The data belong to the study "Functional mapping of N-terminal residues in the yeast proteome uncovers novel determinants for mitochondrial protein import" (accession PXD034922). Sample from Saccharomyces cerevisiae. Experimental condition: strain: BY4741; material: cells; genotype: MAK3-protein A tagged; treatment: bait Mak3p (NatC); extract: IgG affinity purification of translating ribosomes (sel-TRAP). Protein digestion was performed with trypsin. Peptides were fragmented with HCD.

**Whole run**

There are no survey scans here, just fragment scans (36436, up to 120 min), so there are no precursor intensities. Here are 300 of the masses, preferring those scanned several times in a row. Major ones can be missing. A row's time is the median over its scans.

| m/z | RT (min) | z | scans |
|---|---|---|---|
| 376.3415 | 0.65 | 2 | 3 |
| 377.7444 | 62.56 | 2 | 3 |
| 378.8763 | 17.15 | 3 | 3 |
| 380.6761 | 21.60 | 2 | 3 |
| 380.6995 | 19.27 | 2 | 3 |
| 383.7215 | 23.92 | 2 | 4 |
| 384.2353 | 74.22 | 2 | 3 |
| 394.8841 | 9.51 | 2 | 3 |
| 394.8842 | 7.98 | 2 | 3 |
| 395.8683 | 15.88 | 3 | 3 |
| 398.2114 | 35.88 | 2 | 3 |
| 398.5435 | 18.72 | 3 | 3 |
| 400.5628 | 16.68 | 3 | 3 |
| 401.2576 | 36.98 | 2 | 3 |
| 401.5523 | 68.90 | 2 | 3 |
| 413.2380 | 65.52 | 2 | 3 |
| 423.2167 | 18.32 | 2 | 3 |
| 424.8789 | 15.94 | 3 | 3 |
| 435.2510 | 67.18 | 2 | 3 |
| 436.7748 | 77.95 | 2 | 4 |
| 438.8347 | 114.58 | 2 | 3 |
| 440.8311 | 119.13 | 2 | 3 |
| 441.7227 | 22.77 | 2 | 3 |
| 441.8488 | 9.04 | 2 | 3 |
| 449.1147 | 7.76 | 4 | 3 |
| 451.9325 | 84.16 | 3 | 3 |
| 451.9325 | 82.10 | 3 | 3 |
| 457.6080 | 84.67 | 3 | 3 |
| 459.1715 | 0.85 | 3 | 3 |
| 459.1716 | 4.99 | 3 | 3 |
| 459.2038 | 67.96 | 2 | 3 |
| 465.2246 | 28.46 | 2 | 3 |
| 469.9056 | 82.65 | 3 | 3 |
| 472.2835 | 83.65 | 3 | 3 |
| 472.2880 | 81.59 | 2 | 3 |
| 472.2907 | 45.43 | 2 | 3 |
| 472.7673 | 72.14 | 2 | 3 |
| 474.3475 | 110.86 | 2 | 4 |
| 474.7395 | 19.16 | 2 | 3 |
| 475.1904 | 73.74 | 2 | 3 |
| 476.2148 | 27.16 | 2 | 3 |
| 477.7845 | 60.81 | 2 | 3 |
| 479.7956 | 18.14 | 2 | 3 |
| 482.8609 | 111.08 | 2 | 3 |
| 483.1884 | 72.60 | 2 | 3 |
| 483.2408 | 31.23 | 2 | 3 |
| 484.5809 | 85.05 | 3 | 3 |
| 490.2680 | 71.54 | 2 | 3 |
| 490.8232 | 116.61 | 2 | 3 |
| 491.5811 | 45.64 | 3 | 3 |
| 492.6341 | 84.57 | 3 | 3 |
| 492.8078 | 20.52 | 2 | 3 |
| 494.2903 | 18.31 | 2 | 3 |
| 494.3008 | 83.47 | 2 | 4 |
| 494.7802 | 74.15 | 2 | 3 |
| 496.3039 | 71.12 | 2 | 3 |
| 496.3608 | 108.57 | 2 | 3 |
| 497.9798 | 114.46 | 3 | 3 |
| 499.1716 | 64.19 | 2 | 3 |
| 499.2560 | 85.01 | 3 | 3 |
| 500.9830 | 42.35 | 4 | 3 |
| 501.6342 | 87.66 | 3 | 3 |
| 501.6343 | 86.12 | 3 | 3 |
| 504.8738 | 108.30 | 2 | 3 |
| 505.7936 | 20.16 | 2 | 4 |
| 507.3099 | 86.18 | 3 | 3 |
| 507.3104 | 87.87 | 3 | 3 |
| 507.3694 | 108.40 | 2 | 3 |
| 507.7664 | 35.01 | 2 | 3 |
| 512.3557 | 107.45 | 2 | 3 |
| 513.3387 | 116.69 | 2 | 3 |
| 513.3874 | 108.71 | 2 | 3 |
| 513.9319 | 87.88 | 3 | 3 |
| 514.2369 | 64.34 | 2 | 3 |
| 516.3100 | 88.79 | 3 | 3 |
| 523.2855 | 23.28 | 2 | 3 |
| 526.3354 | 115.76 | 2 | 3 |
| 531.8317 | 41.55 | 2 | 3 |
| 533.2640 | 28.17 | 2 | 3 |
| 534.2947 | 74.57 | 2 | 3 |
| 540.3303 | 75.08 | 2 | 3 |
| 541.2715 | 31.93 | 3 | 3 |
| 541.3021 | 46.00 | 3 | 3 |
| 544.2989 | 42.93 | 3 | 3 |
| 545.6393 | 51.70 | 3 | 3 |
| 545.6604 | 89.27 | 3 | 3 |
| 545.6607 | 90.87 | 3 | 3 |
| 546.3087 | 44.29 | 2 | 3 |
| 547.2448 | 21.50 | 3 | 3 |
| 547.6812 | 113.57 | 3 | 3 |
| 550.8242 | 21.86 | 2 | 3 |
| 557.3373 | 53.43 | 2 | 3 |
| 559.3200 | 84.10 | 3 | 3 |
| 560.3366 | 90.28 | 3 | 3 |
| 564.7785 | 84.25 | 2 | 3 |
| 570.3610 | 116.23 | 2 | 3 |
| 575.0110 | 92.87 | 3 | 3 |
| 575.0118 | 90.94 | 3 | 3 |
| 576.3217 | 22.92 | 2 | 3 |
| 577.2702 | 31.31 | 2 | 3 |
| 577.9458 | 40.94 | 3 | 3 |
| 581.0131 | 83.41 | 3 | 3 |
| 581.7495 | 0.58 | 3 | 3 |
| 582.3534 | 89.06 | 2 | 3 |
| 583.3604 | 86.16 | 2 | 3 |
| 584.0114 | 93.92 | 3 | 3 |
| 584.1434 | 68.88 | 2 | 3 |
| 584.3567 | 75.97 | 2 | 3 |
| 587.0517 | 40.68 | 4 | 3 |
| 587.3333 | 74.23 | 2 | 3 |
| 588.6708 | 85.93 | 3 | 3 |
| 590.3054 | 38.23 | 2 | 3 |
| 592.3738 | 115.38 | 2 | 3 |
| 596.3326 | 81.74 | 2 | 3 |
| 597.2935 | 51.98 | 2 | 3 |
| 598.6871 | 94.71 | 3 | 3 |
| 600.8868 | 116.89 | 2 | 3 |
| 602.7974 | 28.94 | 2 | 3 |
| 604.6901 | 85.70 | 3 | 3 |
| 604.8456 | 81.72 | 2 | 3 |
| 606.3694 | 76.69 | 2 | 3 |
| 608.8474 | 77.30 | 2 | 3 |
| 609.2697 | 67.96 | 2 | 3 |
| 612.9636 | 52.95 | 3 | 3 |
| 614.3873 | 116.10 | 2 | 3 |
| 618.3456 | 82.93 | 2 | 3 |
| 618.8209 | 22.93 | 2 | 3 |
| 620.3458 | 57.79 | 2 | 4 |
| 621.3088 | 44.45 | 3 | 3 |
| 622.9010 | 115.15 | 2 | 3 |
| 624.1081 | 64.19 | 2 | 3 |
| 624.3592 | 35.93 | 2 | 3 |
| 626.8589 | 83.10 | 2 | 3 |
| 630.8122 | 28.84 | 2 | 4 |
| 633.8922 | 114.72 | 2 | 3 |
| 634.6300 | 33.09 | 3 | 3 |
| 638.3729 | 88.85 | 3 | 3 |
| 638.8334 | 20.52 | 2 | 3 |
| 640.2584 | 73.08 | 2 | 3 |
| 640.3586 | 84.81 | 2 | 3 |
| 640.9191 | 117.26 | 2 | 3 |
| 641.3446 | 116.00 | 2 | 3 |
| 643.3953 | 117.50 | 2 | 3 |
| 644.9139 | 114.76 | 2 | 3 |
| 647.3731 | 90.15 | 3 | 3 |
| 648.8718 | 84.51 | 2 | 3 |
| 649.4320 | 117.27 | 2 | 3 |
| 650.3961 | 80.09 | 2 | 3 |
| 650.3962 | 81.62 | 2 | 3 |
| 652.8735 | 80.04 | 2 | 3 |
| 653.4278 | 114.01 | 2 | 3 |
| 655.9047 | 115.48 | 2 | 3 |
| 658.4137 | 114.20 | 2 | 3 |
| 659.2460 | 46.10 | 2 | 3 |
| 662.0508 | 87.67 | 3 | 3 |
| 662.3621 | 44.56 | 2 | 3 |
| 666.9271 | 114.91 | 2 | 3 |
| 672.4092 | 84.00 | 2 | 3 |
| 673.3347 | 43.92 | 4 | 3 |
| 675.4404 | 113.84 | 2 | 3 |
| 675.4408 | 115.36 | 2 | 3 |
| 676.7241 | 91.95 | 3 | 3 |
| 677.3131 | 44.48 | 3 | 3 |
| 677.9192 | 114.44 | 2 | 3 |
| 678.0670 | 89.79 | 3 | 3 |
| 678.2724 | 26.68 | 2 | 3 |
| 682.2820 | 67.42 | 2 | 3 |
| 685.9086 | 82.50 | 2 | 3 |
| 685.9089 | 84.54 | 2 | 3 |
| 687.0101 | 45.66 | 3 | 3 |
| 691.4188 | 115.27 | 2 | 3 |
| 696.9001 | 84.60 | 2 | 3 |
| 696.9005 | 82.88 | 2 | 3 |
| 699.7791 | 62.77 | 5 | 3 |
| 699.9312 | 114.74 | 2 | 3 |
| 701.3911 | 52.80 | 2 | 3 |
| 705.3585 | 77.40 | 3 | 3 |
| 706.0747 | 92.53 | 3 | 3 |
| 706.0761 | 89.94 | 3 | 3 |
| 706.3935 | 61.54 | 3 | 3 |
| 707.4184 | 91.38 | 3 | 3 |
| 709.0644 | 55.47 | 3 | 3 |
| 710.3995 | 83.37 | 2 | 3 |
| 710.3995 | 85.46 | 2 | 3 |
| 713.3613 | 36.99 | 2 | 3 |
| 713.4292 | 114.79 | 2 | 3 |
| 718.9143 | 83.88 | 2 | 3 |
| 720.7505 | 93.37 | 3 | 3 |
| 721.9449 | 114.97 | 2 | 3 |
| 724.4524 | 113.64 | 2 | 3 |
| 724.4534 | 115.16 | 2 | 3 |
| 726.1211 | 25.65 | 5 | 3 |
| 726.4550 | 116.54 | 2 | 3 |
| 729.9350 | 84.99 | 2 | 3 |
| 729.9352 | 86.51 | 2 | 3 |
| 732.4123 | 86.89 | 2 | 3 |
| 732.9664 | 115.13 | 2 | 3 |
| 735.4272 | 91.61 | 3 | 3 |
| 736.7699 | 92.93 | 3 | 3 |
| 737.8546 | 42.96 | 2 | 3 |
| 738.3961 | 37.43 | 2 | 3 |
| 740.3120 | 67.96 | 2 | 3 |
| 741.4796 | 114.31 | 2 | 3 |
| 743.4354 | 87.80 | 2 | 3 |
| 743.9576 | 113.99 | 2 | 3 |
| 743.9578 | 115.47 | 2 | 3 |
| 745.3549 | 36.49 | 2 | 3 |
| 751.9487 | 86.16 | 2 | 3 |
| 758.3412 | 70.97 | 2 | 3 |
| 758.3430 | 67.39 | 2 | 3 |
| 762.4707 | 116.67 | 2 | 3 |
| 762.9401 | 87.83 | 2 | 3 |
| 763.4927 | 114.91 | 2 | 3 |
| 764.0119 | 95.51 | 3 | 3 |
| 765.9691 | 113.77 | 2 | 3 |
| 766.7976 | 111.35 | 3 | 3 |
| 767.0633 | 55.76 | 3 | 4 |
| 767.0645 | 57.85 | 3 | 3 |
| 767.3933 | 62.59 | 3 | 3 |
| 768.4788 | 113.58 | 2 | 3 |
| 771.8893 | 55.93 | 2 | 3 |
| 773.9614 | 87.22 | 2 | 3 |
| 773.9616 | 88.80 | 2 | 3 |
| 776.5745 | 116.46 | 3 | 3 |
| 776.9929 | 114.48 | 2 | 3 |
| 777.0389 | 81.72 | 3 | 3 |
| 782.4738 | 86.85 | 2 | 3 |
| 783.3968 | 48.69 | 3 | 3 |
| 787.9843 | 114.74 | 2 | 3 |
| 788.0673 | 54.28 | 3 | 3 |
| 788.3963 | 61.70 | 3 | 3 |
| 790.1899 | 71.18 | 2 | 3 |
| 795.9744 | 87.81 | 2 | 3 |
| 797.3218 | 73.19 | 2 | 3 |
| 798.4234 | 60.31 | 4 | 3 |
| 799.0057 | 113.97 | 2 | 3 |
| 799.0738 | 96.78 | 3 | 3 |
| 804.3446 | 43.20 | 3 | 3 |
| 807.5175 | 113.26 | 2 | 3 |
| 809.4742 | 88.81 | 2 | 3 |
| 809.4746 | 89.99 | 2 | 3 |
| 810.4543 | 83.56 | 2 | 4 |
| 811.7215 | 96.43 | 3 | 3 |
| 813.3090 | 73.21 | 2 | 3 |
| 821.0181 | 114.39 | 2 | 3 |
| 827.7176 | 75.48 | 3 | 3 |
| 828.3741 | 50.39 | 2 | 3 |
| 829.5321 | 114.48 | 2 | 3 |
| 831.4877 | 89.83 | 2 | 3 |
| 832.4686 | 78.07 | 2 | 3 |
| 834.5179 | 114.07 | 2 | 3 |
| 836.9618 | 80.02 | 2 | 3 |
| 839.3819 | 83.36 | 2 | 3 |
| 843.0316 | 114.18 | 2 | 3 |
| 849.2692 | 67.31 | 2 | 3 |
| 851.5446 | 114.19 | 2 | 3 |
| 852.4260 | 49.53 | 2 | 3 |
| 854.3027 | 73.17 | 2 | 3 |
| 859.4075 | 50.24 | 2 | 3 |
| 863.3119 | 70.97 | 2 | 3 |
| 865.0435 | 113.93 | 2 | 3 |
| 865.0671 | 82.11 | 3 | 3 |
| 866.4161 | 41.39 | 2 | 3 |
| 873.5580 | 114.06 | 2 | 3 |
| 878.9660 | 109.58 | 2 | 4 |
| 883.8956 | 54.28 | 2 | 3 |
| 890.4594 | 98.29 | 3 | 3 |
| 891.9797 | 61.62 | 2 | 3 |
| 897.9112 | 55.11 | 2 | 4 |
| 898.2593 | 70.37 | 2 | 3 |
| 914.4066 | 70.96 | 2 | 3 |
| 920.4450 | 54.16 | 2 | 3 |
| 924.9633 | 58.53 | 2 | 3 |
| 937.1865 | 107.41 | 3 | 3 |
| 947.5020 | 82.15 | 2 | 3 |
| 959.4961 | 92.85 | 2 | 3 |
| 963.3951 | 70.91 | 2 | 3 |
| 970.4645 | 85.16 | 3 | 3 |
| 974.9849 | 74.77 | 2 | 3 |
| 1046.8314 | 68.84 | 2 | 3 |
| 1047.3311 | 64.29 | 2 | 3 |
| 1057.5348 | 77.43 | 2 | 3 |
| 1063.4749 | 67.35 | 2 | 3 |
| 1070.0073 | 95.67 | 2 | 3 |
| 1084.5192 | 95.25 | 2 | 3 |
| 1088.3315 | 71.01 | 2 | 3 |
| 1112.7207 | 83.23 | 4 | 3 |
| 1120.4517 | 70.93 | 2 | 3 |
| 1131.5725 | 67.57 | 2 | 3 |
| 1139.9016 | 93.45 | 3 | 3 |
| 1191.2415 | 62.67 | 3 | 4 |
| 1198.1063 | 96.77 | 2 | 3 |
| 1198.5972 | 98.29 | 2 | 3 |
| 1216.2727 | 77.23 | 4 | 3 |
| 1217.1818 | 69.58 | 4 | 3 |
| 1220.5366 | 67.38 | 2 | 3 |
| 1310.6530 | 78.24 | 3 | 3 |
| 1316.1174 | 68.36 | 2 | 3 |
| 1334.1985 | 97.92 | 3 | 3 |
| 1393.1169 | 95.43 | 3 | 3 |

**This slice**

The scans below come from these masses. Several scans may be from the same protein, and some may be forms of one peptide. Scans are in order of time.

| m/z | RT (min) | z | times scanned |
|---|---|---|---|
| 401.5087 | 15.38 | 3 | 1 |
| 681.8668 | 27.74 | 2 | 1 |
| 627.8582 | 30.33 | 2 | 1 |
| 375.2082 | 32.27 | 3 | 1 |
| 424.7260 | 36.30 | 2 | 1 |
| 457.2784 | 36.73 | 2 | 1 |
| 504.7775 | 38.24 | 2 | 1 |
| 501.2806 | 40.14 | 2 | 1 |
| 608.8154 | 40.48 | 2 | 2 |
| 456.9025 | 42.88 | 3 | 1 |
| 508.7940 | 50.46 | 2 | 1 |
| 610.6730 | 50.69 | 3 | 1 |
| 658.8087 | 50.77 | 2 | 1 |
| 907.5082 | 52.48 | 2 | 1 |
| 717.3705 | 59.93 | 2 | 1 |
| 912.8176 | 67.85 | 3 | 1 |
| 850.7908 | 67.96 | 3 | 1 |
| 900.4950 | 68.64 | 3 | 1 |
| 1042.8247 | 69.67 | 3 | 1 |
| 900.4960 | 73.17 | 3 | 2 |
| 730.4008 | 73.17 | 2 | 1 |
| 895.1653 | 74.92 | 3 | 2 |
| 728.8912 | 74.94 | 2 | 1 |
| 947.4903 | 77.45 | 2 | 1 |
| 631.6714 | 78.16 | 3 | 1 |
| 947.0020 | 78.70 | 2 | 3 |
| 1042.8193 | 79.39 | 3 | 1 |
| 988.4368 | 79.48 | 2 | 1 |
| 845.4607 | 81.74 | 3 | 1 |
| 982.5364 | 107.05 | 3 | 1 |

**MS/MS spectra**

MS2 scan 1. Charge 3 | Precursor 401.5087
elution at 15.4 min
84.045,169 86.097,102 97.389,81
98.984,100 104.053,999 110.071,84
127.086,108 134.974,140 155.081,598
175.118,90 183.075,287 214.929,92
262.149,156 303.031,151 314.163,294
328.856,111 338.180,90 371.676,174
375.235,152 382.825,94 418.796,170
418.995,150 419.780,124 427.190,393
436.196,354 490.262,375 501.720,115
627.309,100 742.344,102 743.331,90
Peak identities:
- 175.118: y1
- 262.149: y2
- 375.235: y3
- 490.262: y4
- 314.163: y5(2+)
- 742.344: y6
- 371.676: y6(2+)
- 436.196: y7(2+)
- 501.720: y8(2+)
- 427.190: y7-18(2+)
- 183.075: b2-18
- 84.045: immonium E-18
- 86.097: immonium L/I
- 104.053: immonium M
- 110.071: immonium H
Match: EAMEDHDLSR - 0.99
Protein: Pre-mRNA-splicing factor ATP-dependent RNA helicase PRP43 (PRP43, P53131)

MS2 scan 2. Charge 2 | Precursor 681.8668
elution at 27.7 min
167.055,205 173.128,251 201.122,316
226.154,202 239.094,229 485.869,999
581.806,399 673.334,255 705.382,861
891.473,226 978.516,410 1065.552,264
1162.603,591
Peak identities:
- 705.382: y6
- 891.473: y8
- 978.516: y9
- 1065.552: y10
- 1162.603: y11
- 581.806: y11(2+)
- 201.122: b2
- 173.128: a2
Match: VTPSSSVTTLNTR - 0.90
Protein: Regulator of the glycerol channel 1 (RGC1, Q06108)

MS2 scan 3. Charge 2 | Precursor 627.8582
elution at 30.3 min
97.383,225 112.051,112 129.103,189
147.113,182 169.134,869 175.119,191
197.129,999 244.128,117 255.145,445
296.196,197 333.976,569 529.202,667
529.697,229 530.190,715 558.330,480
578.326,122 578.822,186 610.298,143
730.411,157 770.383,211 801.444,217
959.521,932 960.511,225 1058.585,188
Peak identities:
- 147.113: y1
- 558.330: y5
- 730.411: y7
- 801.444: y8
- 959.521: y10
- 1058.585: y11
- 578.326: y12(2+)
- 197.129: b2
- 296.196: b3
- 129.103: y1-18
- 244.128: y2-17
- 169.134: a2
Match: VPVSAAATPSLNK - 0.99
Protein: Mediator of RNA polymerase II transcription subunit 15 (GAL11, P19659)

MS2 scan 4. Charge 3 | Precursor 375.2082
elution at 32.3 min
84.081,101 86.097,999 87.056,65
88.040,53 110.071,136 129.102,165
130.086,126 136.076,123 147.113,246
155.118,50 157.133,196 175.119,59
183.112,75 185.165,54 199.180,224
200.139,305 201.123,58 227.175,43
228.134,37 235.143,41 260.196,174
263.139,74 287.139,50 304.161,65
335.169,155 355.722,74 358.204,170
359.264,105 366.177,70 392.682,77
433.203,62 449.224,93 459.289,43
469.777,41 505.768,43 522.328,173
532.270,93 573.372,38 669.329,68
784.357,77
Peak identities:
- 175.119: y1
- 304.161: y2
- 433.203: y3
- 532.270: y4
- 669.329: y5
- 335.169: y5(2+)
- 784.357: y6
- 392.682: y6(2+)
- 449.224: y7(2+)
- 505.768: y8(2+)
- 227.175: b2
- 199.180: a2
- 366.177: LDH internal
- 86.097: immonium L/I
- 88.040: immonium D
- 110.071: immonium H
Match: LLLDHVEER - 0.99
Protein: N-alpha-acetyltransferase 38, NatC auxiliary subunit (MAK31, P23059)

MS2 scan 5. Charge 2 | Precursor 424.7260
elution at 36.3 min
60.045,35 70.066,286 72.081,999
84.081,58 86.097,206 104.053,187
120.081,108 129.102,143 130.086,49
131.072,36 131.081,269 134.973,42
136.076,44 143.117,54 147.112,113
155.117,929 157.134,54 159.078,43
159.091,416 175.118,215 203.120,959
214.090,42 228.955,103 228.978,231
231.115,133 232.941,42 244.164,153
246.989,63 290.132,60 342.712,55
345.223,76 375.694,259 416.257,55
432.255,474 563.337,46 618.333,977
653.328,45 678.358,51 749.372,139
Peak identities:
- 175.118: y1
- 345.223: y3
- 432.255: y4
- 618.333: y5
- 749.372: y6
- 231.115: b2
- 203.120: a2
- 60.045: immonium S
- 72.081: immonium V
- 104.053: immonium M
- 159.091: immonium W
Match: VMWSVAR - 0.99
Protein: Large ribosomal subunit protein uL3 (RPL3, P14126)

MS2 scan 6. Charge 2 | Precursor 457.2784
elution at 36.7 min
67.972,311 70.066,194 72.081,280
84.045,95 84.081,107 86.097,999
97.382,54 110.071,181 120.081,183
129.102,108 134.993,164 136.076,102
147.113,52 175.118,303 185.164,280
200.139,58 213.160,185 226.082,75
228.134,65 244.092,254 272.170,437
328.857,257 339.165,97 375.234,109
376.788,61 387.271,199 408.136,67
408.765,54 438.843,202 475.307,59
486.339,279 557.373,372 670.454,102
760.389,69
Peak identities:
- 175.118: y1
- 387.271: y3
- 486.339: y4
- 557.373: y5
- 670.454: y6
- 244.092: b2
- 226.082: b2-18
- 339.165: b3-18
- 185.164: VI-28 internal
- 200.139: NI-28 internal
- 213.160: VI internal
- 228.134: NI internal
- 72.081: immonium V
- 84.045: immonium E-18
- 86.097: immonium L/I
Match: ENIAVVIR - 0.99
Protein: Probable ATP-dependent RNA helicase DHR1 (ECM16, Q04217)

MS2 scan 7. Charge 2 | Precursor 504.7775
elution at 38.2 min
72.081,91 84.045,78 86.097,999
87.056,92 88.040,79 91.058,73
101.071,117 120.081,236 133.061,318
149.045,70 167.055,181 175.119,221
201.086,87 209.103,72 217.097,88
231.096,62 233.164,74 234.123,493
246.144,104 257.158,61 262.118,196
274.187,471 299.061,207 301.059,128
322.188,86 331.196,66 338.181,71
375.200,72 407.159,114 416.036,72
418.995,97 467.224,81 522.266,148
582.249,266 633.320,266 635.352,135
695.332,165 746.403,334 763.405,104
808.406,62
Peak identities:
- 133.061: y1
- 246.144: y2
- 209.103: b2
- 322.188: b3
- 522.266: b5
- 635.352: b6
- 763.405: b7
- 84.045: immonium E-18
- 86.097: immonium L/I
- 87.056: immonium N
- 101.071: immonium Q
Match: AHLAEIQLN - 0.99
Protein: Large ribosomal subunit protein uL3 (RPL3, P14126)

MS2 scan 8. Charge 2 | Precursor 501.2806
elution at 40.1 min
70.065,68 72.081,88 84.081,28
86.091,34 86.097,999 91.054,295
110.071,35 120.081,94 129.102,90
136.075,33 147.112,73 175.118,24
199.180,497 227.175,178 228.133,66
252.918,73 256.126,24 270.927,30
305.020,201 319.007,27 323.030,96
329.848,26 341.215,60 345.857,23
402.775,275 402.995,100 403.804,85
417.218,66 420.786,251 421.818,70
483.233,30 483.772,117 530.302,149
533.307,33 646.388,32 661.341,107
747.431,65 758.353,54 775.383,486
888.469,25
Peak identities:
- 175.118: y1
- 417.218: y3
- 530.302: y4
- 661.341: y5
- 775.383: y6
- 888.469: y7
- 227.175: b2
- 341.215: b3
- 758.353: y6-17
- 199.180: a2
- 228.133: LN internal
- 86.097: immonium L/I
Match: LLNMLQNR - 0.99
Protein: m7GpppN-mRNA hydrolase (DCP2, P53550)

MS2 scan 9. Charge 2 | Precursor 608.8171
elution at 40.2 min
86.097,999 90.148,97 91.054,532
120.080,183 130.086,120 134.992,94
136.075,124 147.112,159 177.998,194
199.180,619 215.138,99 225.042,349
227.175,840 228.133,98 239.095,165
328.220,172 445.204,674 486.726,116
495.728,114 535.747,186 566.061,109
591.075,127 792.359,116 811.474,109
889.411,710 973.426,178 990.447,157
Peak identities:
- 147.112: y1
- 792.359: y7
- 889.411: y8
- 445.204: y8(2+)
- 990.447: y9
- 495.728: y9(2+)
- 227.175: b2
- 328.220: b3
- 130.086: y1-17
- 973.426: y9-17
- 486.726: y9-18(2+)
- 199.180: a2
- 215.138: LT internal
- 86.097: immonium L/I
Match: LLTPQDMEAAK - 0.90
Protein: Mediator of RNA polymerase II transcription subunit 15 (GAL11, P19659)

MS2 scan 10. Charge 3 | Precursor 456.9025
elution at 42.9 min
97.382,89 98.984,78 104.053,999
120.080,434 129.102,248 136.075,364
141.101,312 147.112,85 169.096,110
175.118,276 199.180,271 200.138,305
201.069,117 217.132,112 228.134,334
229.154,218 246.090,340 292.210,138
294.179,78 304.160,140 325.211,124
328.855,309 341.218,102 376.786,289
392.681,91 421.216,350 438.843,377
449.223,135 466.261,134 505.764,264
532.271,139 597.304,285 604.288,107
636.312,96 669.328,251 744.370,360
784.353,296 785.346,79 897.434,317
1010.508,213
Relative to scan 4, this peptide measures about 245.08 Da heavier. The peaks in common include that scan's y1, y2, y4, y5, y6, y6(2+), y7(2+) and y8(2+).
Peak identities:
- 175.118: y1
- 304.160: y2
- 532.271: y4
- 669.328: y5
- 784.353: y6
- 392.681: y6(2+)
- 897.434: y7
- 449.223: y7(2+)
- 505.764: y8(2+)
- 246.090: b2
- 341.218: NLL internal
- 104.053: immonium M
Match: MNLLLDHVEER - 0.99
Protein: N-alpha-acetyltransferase 38, NatC auxiliary subunit (MAK31, P23059)

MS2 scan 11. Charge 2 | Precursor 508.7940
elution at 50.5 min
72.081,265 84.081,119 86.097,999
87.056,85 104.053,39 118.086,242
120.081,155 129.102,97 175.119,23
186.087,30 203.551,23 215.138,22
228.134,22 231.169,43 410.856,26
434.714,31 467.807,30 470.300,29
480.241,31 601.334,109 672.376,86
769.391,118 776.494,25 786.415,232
Peak identities:
- 118.086: y1
- 231.169: y2
- 470.300: b4
- 601.334: b5
- 672.376: b6
- 786.415: b7
- 769.391: b7-17
- 186.087: AN internal
- 228.134: NI internal
- 72.081: immonium V
- 84.081: immonium K-17
- 86.097: immonium L/I
- 87.056: immonium N
- 104.053: immonium M
Match: KVELMANIV - 0.99
Protein: N-alpha-acetyltransferase 38, NatC auxiliary subunit (MAK31, P23059)

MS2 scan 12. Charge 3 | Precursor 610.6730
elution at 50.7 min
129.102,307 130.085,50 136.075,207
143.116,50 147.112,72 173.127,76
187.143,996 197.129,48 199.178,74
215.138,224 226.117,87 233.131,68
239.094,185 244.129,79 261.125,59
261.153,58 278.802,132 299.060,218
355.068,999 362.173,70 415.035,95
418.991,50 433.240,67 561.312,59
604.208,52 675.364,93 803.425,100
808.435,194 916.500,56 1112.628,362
Peak identities:
- 147.112: y1
- 261.153: y2
- 433.240: y4
- 675.364: y6
- 803.425: y7
- 916.500: y8
- 1112.628: y10
- 808.435: y14(2+)
- 215.138: b2
- 362.173: b3
- 129.102: y1-18
- 130.085: y1-17
- 244.129: y2-17
- 197.129: b2-18
- 187.143: a2
- 233.131: IM[Oxidation]-28 internal
- 261.125: IM[Oxidation] internal
Match: TIM[Oxidation]IDKPVLQELTANK - 0.99
Protein: N-alpha-acetyltransferase 38, NatC auxiliary subunit (MAK31, P23059)

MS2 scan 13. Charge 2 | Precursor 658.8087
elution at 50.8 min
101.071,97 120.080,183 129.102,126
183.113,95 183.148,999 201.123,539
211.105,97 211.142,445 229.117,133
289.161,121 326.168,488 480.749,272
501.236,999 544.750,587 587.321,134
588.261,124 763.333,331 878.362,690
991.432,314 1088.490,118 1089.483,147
Peak identities:
- 289.161: y2
- 501.236: y4
- 763.333: y6
- 878.362: y7
- 991.432: y8
- 1088.490: y9
- 544.750: y9(2+)
- 229.117: b2
- 326.168: b3
- 211.105: b2-18
- 201.123: a2
- 183.148: PL-28 internal
- 211.142: PL internal
- 588.261: PLDFD internal
- 120.080: immonium F
Match: EVPLDFDPDRN - 0.99
Protein: Mannan polymerase II complex ANP1 subunit (ANP1, P32629)

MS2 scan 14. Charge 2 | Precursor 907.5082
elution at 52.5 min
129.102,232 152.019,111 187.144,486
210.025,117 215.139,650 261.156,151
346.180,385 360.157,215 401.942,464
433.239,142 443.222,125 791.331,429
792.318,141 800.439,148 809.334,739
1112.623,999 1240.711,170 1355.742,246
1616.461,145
Relative to scan 12, the neutral mass is about 16.00 Da lighter. The peaks in common include that scan's b2, y2, y4 and y10. Moved by the same mass, divided by the ion's charge: that scan's b3 to 346.180, y14(2+) to 800.439.
Peak identities:
- 261.156: y2
- 433.239: y4
- 1112.623: y10
- 1240.711: y11
- 1355.742: y12
- 800.439: y14(2+)
- 215.139: b2
- 346.180: b3
- 129.102: y1-18
- 187.144: a2
- 360.157: MID internal
Match: TIMIDKPVLQELTANK - 0.90
Protein: N-alpha-acetyltransferase 38, NatC auxiliary subunit (MAK31, P23059)

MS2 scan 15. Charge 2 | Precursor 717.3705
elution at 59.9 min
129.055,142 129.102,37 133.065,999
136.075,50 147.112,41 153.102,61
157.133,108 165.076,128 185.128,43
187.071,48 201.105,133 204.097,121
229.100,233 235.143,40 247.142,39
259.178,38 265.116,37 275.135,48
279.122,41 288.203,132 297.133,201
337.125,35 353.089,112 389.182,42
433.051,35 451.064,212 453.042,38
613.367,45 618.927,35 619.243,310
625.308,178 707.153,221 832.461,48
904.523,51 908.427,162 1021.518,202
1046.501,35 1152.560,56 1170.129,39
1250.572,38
Peak identities:
- 147.112: y1
- 908.427: y7
- 1021.518: y8
- 1152.560: y9
- 625.308: y10(2+)
- 185.128: b2
- 129.102: y1-18
- 157.133: a2
Match: ALPMLEQVEFEK - 0.90
Protein: Mediator of RNA polymerase II transcription subunit 4 (MED4, Q12343)

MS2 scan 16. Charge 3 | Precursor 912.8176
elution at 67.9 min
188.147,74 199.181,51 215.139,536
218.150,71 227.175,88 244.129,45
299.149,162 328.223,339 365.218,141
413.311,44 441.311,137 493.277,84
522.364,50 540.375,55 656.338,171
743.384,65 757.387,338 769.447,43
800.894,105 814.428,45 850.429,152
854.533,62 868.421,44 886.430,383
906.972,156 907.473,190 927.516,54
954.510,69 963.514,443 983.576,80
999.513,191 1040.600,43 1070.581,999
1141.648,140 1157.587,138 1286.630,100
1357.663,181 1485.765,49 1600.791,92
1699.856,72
Peak identities:
- 1070.581: b10
- 906.972: b17(2+)
- 907.473: b17(2+) iso1
Match: MTAGNRRGLLVPTQTTDQELQHLR selected as M+1 - 0.35; else LEKSIDGILSDYQILKNSEPQFAK - 0.05
Protein: Eukaryotic translation initiation factor 6 (TIF6, Q12522), if the peptide is right

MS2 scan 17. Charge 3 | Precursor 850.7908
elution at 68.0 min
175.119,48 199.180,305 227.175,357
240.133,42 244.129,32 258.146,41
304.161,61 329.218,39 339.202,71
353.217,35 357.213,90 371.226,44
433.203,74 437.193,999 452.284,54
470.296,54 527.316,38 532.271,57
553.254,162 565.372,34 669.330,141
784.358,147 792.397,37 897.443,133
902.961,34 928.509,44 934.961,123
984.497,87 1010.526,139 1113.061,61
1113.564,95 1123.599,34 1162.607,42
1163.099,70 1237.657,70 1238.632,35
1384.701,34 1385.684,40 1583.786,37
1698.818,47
Against scan 10, the neutral mass is about 1181.66 Da heavier. The peaks in common include scan 10's y1, y2, y4, y5, y6 and y7.
Peak identities:
- 175.119: y1
- 304.161: y2
- 433.203: y3
- 532.271: y4
- 669.330: y5
- 784.358: y6
- 897.443: y7
- 1010.526: y8
- 1123.599: y9
- 1237.657: y10
- 1384.701: y11
- 1583.786: y13
- 792.397: y13(2+)
- 1698.818: y14
- 934.961: y16(2+)
- 984.497: y17(2+)
- 1113.061: y20(2+)
- 1162.607: y21(2+)
- 227.175: b2
- 470.296: b5
- 902.961: y16-64(2+)
- 452.284: b5-18
- 565.372: b6-18
- 199.180: a2
- 240.133: GSL-18 internal
- 244.129: VGS internal
- 258.146: GSL internal
- 357.213: LVGS internal
- 371.226: SLVA internal
- 1113.564: y20(2+) iso1
- 1163.099: y21(2+) iso1
Match: ILVGSLVAVDAQM[Oxidation]NLLLDHVEER - 0.99
Protein: N-alpha-acetyltransferase 38, NatC auxiliary subunit (MAK31, P23059)

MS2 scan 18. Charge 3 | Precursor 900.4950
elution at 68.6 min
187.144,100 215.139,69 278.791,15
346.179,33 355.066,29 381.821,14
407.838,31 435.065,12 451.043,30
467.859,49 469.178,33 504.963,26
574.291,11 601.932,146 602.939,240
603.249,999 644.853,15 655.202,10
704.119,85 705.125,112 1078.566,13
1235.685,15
Peak identities:
- 215.139: b2
- 346.179: b3
- 574.291: b5
- 187.144: a2
Match: TIMIDKPVLQELTANKVELM[Oxidation]ANIV - 0.60
Protein: N-alpha-acetyltransferase 38, NatC auxiliary subunit (MAK31, P23059), if the peptide is right

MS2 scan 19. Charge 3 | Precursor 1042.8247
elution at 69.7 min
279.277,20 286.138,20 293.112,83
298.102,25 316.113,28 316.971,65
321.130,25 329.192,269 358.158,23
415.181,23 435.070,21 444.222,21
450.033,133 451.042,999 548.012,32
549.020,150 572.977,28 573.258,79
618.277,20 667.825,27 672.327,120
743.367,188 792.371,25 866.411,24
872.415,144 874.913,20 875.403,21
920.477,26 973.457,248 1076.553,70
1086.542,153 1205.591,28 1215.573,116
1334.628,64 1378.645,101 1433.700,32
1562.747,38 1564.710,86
Peak identities:
- 329.192: y3
- 444.222: y4
- 573.258: y5
- 672.327: y6
- 743.367: y7
- 872.415: y8
- 973.457: y9
- 1086.542: y10
- 1215.573: y11
- 1378.645: y12
- 1564.710: y14
- 792.371: b7
- 920.477: b8
- 1076.553: b10
- 1205.591: b11
- 1334.628: b12
- 667.825: b12(2+)
- 1433.700: b13
- 1562.747: b14
- 874.913: b16(2+)
- 866.411: b16-17(2+)
- 286.138: GLD internal
- 293.112: EY internal
- 298.102: EGE-18 internal
- 316.113: EGE internal
- 358.158: LDE internal
- 415.181: GLDE internal
Match: LGLDETYKGVEEVEGEYELTEAVEDGPR - 0.99
Protein: Large ribosomal subunit protein uL18 (RPL5, P26321)

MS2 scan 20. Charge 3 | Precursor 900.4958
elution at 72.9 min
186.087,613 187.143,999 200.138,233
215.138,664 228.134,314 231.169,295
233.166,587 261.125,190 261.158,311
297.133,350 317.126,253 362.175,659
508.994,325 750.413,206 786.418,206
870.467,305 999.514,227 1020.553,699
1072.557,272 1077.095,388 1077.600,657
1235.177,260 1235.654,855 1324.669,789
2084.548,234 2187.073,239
Peak identities:
- 231.169: y2
- 215.138: b2
- 362.175: b3
- 1020.553: b18(2+)
- 1077.095: b19(2+)
- 870.467: y8-18
- 187.143: a2
- 317.126: MAN internal
- 1077.600: b19(2+) iso1
Match: TIM[Oxidation]IDKPVLQELTANKVELMANIV - 0.60
Protein: N-alpha-acetyltransferase 38, NatC auxiliary subunit (MAK31, P23059), if the peptide is right

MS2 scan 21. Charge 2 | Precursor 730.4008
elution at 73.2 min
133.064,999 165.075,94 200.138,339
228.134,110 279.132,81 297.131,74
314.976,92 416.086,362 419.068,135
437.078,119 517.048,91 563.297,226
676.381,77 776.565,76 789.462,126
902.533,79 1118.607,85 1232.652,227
Peak identities:
- 563.297: y5
- 676.381: y6
- 789.462: y7
- 902.533: y8
- 1118.607: y10
- 1232.652: y11
- 228.134: b2
- 200.138: a2
Match: NINTDILIGMLSR - 0.99
Protein: Probable ATP-dependent RNA helicase DHR1 (ECM16, Q04217)

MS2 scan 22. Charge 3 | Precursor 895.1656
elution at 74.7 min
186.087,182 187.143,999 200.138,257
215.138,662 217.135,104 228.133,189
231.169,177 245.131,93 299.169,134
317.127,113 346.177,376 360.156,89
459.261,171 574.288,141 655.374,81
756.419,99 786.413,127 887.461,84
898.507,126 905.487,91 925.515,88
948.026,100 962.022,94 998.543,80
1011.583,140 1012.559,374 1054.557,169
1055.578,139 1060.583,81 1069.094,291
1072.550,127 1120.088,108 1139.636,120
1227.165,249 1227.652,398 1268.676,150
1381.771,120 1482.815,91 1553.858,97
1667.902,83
Peak identities:
- 231.169: y2
- 215.138: b2
- 346.177: b3
- 459.261: b4
- 574.288: b5
- 898.507: b8
- 1011.583: b9
- 1139.636: b10
- 1268.676: b11
- 1381.771: b12
- 1482.815: b13
- 1553.858: b14
- 1667.902: b15
- 948.026: b17(2+)
- 1012.559: b18(2+)
- 1069.094: b19(2+)
- 1227.165: b22(2+)
- 1060.583: b19-17(2+)
- 187.143: a2
- 186.087: AN internal
- 200.138: NI-28 internal
- 217.135: IM-28 internal
- 228.133: NI internal
- 245.131: IM internal
- 299.169: ANI internal
- 317.127: MAN internal
- 360.156: MID internal
Match: TIMIDKPVLQELTANKVELMANIV - 0.99
Protein: N-alpha-acetyltransferase 38, NatC auxiliary subunit (MAK31, P23059)

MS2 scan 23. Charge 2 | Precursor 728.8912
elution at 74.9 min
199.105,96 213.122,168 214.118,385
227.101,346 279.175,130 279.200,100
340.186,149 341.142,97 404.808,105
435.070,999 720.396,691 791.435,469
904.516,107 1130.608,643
Peak identities:
- 720.396: y6
- 791.435: y7
- 904.516: y8
- 1130.608: y10
- 213.122: b2
- 199.105: PE-28 internal
- 214.118: VN internal
- 227.101: PE internal
- 340.186: PEL internal
- 341.142: NPE internal
Match: [Acetyl]-AVNPELAPFTLSR - 0.90
Protein: Anaphase-promoting complex subunit CDC27 (CDC27, P38042)

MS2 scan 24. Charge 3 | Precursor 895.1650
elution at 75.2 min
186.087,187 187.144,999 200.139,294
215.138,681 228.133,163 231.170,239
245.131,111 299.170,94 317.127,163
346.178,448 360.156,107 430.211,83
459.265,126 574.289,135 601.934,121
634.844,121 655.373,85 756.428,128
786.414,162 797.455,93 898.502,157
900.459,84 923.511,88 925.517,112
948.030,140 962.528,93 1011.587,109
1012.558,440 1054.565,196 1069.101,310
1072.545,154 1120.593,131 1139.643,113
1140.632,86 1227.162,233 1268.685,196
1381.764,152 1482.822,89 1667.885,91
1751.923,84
Same precursor as scan 22. Recurring here: that scan's b12, b13, b15, b17(2+), b18(2+), b19(2+), b22(2+) and y2.
Peak identities:
- 231.170: y2
- 215.138: b2
- 346.178: b3
- 459.265: b4
- 574.289: b5
- 898.502: b8
- 1011.587: b9
- 1139.643: b10
- 1268.685: b11
- 634.844: b11(2+)
- 1381.764: b12
- 1482.822: b13
- 1667.885: b15
- 948.030: b17(2+)
- 1012.558: b18(2+)
- 1069.101: b19(2+)
- 1227.162: b22(2+)
- 187.144: a2
- 186.087: AN internal
- 200.139: NI-28 internal
- 228.133: NI internal
- 245.131: IM internal
- 299.170: ANI internal
- 317.127: MAN internal
- 360.156: MID internal
- 430.211: LMAN internal
Match: TIMIDKPVLQELTANKVELMANIV - 0.99
Protein: N-alpha-acetyltransferase 38, NatC auxiliary subunit (MAK31, P23059)

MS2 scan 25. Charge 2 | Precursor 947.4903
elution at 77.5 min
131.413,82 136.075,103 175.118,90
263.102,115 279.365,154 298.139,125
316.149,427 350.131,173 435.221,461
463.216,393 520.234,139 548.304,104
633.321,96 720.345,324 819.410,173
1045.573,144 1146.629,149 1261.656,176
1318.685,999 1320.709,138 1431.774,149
Peak identities:
- 175.118: y1
- 520.234: y4
- 720.345: y6
- 819.410: y7
- 1045.573: y9
- 1146.629: y10
- 1318.685: y12
- 1431.774: y13
- 316.149: b3
- 463.216: b4
- 633.321: b6
- 1261.656: b12
- 298.139: b3-18
- 435.221: a4
- 263.102: DF internal
- 350.131: SDF internal
Match: LSDFIGN[Deamidated]TLIVSLTEDR - 0.99
Protein: N-alpha-acetyltransferase 38, NatC auxiliary subunit (MAK31, P23059)

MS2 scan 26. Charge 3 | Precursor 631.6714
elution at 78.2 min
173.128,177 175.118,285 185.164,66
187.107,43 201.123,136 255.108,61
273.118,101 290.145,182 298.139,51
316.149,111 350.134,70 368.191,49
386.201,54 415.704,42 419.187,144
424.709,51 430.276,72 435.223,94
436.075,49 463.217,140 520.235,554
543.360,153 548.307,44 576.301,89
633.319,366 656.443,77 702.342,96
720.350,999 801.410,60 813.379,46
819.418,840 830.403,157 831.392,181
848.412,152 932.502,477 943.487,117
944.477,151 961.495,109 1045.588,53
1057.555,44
Against scan 25, this peptide measures about 0.97 Da lighter. Shared peaks include that scan's b3, b4, b6, y1, y4, y6, y7 and y9.
Peak identities:
- 175.118: y1
- 290.145: y2
- 419.187: y3
- 520.235: y4
- 720.350: y6
- 819.418: y7
- 932.502: y8
- 1045.588: y9
- 201.123: b2
- 316.149: b3
- 463.217: b4
- 576.301: b5
- 633.319: b6
- 848.412: b8
- 961.495: b9
- 273.118: y2-17
- 702.342: y6-18
- 801.410: y7-18
- 298.139: b3-18
- 830.403: b8-18
- 831.392: b8-17
- 943.487: b9-18
- 944.477: b9-17
- 1057.555: b10-17
- 173.128: a2
- 435.223: a4
- 548.307: a5
- 187.107: VS internal
- 350.134: SDF internal
- 386.201: IGNT internal
Match: LSDFIGNTLIVSLTEDR - 0.99
Protein: N-alpha-acetyltransferase 38, NatC auxiliary subunit (MAK31, P23059)

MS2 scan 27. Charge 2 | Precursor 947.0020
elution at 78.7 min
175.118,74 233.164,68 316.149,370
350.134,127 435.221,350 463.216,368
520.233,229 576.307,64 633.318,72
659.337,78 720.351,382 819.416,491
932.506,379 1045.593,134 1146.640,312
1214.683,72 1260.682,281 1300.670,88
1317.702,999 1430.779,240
The same neutral mass as scan 26, at another charge. Recurring here: that scan's b5, b6, y1, y4, y6, y7, y8 and y9.
Peak identities:
- 175.118: y1
- 520.233: y4
- 720.351: y6
- 819.416: y7
- 932.506: y8
- 1045.593: y9
- 1146.640: y10
- 1317.702: y12
- 1430.779: y13
- 316.149: b3
- 463.216: b4
- 576.307: b5
- 633.318: b6
- 1260.682: b12
- 1300.670: y12-17
- 435.221: a4
- 350.134: SDF internal
Match: LSDFIGNTLIVSLTEDR - 0.99
Protein: N-alpha-acetyltransferase 38, NatC auxiliary subunit (MAK31, P23059)

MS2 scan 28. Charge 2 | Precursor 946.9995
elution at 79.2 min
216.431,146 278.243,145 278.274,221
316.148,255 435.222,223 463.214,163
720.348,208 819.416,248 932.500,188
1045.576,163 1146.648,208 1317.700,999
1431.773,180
The same precursor as scan 27. Recurring here: scan 27's b3, b4, y6, y7, y8, y9, y10 and y12.
Peak identities:
- 720.348: y6
- 819.416: y7
- 932.500: y8
- 1045.576: y9
- 1146.648: y10
- 1317.700: y12
- 316.148: b3
- 463.214: b4
- 435.222: a4
Match: LSDFIGNTLIVSLTEDR - 0.99
Protein: N-alpha-acetyltransferase 38, NatC auxiliary subunit (MAK31, P23059)

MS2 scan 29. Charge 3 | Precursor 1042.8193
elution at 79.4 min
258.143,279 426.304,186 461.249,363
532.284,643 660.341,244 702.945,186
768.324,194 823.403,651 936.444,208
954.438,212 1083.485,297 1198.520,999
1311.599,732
Peak identities:
- 461.249: y3
- 532.284: y4
- 660.341: y5
- 823.403: y6
- 954.438: y7
- 1083.485: y8
- 1198.520: y9
- 1311.599: y10
- 258.143: y2-17
Match: GLATTGTDNFLSTSNATYIDEMYQAWQK - 0.90
Protein: 2-oxoglutarate dehydrogenase, mitochondrial (KGD1, P20967)

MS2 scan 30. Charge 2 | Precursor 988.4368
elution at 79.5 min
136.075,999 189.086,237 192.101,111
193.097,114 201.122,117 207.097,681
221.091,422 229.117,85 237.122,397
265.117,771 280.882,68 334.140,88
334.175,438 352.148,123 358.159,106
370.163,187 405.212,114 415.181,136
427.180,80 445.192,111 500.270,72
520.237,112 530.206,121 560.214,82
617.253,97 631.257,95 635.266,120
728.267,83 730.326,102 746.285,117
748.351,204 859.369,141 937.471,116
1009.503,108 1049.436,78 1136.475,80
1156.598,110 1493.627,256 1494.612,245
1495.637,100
Peak identities:
- 207.097: y2
- 370.163: y3
- 221.091: b2
- 334.175: b3
- 405.212: b4
- 520.237: b5
- 635.266: b6
- 748.351: b7
- 1049.436: b10
- 1136.475: b11
- 1493.627: b14
- 189.086: y2-18
- 352.148: y3-18
- 617.253: b6-18
- 193.097: a2
- 201.122: SL internal
- 229.117: DI internal
- 237.122: YT-28 internal
- 265.117: YT internal
- 358.159: LED internal
- 415.181: LADD internal
- 445.192: DSLE internal
- 136.075: immonium Y
Match: GYLADDIDADSLEDIYTS - 0.99
Protein: Large ribosomal subunit protein uL18 (RPL5, P26321)

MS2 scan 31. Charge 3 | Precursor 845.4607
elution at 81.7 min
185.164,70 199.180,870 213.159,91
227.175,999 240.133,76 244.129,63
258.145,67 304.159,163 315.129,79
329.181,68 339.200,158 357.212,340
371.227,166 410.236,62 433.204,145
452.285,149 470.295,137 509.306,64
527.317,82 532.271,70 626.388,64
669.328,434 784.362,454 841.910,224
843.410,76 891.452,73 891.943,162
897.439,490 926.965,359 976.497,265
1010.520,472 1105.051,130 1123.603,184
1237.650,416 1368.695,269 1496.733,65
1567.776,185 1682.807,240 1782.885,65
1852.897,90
Compared with scan 17, the neutral mass is about 15.99 Da lighter. Shared peaks include scan 17's y3, y4, y5, y6, y7, y8, y9 and y10. Moved by the same mass, divided by the ion's charge: that scan's y11 to 1368.695, y13 to 1567.776, y14 to 1682.807, y16(2+) to 926.965, y17(2+) to 976.497.
Peak identities:
- 304.159: y2
- 433.204: y3
- 532.271: y4
- 669.328: y5
- 784.362: y6
- 897.439: y7
- 1010.520: y8
- 1123.603: y9
- 1237.650: y10
- 1368.695: y11
- 1496.733: y12
- 1567.776: y13
- 1682.807: y14
- 841.910: y14(2+)
- 891.452: y15(2+)
- 1852.897: y16
- 926.965: y16(2+)
- 976.497: y17(2+)
- 1105.051: y20(2+)
- 227.175: b2
- 470.295: b5
- 452.285: b5-18
- 199.180: a2
- 185.164: LV-28 internal
- 213.159: LV internal
- 240.133: GSL-18 internal
- 244.129: VGS internal
- 258.145: GSL internal
- 315.129: DAQ internal
- 357.212: LVGS internal
- 371.227: SLVA internal
Match: ILVGSLVAVDAQMNLLLDHVEER - 0.99
Protein: N-alpha-acetyltransferase 38, NatC auxiliary subunit (MAK31, P23059)

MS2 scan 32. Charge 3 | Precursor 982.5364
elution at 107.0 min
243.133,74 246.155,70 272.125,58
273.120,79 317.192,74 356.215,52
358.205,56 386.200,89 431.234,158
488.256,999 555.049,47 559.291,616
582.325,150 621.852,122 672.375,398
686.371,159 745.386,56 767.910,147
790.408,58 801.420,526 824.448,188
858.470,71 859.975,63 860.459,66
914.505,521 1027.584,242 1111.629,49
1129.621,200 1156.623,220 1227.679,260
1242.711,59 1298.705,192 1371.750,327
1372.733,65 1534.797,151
Peak identities:
- 246.155: y2
- 317.192: y3
- 431.234: y4
- 488.256: y5
- 559.291: y6
- 672.375: y7
- 801.420: y8
- 914.505: y9
- 1027.584: y10
- 1156.623: y11
- 1227.679: y12
- 1298.705: y13
- 386.200: b5
- 582.325: b7
- 745.386: b8
- 858.470: b9
- 1129.621: b12
- 1242.711: b13
- 1371.750: b14
- 1534.797: b15
- 358.205: a5
- 243.133: LE internal
- 272.125: AAE internal
- 273.120: GSGA internal
- 356.215: EIL internal
Match: IGSGAPVYLTAVLEYLAAEILELAGNAAR - 0.99
Protein: Histone H2A.1 (HTA1, P04911) (or a close relative)

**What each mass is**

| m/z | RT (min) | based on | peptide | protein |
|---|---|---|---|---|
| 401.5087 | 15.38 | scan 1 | EAMEDHDLSR | PRP43 |
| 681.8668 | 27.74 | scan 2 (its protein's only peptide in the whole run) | VTPSSSVTTLNTR | RGC1 (rests on one peptide) |
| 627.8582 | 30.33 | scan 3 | VPVSAAATPSLNK | GAL11 |
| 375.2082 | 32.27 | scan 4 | LLLDHVEER | MAK31 |
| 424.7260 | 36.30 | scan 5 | VMWSVAR | RPL3 |
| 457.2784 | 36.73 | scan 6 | ENIAVVIR | ECM16 |
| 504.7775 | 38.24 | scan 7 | AHLAEIQLN | RPL3 |
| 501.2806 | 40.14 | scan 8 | LLNMLQNR | DCP2 |
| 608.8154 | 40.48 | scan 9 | LLTPQDMEAAK | GAL11 |
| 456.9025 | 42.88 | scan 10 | MNLLLDHVEER | MAK31 |
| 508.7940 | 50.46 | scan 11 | KVELMANIV | MAK31 |
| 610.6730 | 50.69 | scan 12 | TIM[Oxidation]IDKPVLQELTANK | MAK31 |
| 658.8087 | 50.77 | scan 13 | EVPLDFDPDRN | ANP1 |
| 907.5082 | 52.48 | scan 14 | TIMIDKPVLQELTANK | MAK31 |
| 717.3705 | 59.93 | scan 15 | ALPMLEQVEFEK | MED4 |
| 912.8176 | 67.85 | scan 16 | MTAGNRRGLLVPTQTTDQELQHLR selected as M+1 (only a guess) | TIF6, if the peptide is right |
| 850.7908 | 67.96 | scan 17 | ILVGSLVAVDAQM[Oxidation]NLLLDHVEER | MAK31 |
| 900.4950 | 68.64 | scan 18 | TIMIDKPVLQELTANKVELM[Oxidation]ANIV (uncertain) | MAK31, if the peptide is right |
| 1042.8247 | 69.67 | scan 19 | LGLDETYKGVEEVEGEYELTEAVEDGPR | RPL5 |
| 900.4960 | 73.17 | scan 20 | TIM[Oxidation]IDKPVLQELTANKVELMANIV (uncertain) | MAK31, if the peptide is right |
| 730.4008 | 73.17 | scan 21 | NINTDILIGMLSR | ECM16 |
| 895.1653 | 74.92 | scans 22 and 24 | TIMIDKPVLQELTANKVELMANIV | MAK31 |
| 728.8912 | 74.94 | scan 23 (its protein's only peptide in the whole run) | [Acetyl]-AVNPELAPFTLSR | CDC27 (rests on one peptide) |
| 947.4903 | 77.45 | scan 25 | LSDFIGN[Deamidated]TLIVSLTEDR | MAK31 |
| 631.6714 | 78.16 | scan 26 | LSDFIGNTLIVSLTEDR | MAK31 |
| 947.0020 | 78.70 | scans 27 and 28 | LSDFIGNTLIVSLTEDR | MAK31 |
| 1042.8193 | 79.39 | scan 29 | GLATTGTDNFLSTSNATYIDEMYQAWQK | KGD1 |
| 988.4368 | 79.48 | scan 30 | GYLADDIDADSLEDIYTS | RPL5 |
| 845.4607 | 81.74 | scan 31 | ILVGSLVAVDAQMNLLLDHVEER | MAK31 |
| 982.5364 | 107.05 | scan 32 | IGSGAPVYLTAVLEYLAAEILELAGNAAR | HTA1 (or a close relative) |

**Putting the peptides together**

- Scans 3 and 9: 2 peptides of Mediator of RNA polymerase II transcription subunit 15 (GAL11, P19659). These scans cover residues 207-217 and 743-755 of its 1081 residues.
- Scans 4, 10, 11, 12, 14, 17, 22, 24, 25, 26, 27, 28 and 31: 7 peptides of N-alpha-acetyltransferase 38, NatC auxiliary subunit (MAK31, P23059). These scans cover residues 6-45 and 65-88 of its 88 residues. Scans 18 and 20 may belong here too.
- Scans 5 and 7: 2 peptides of Large ribosomal subunit protein uL3 (RPL3, P14126). These scans cover residues 176-184 and 260-266 of its 387 residues.
- Scans 6 and 21: 2 peptides of Probable ATP-dependent RNA helicase DHR1 (ECM16, Q04217). These scans cover residues 522-534 and 1056-1063 of its 1267 residues.
- Scans 19 and 30: 2 peptides of Large ribosomal subunit protein uL18 (RPL5, P26321). These scans cover residues 113-140 and 225-242 of its 297 residues.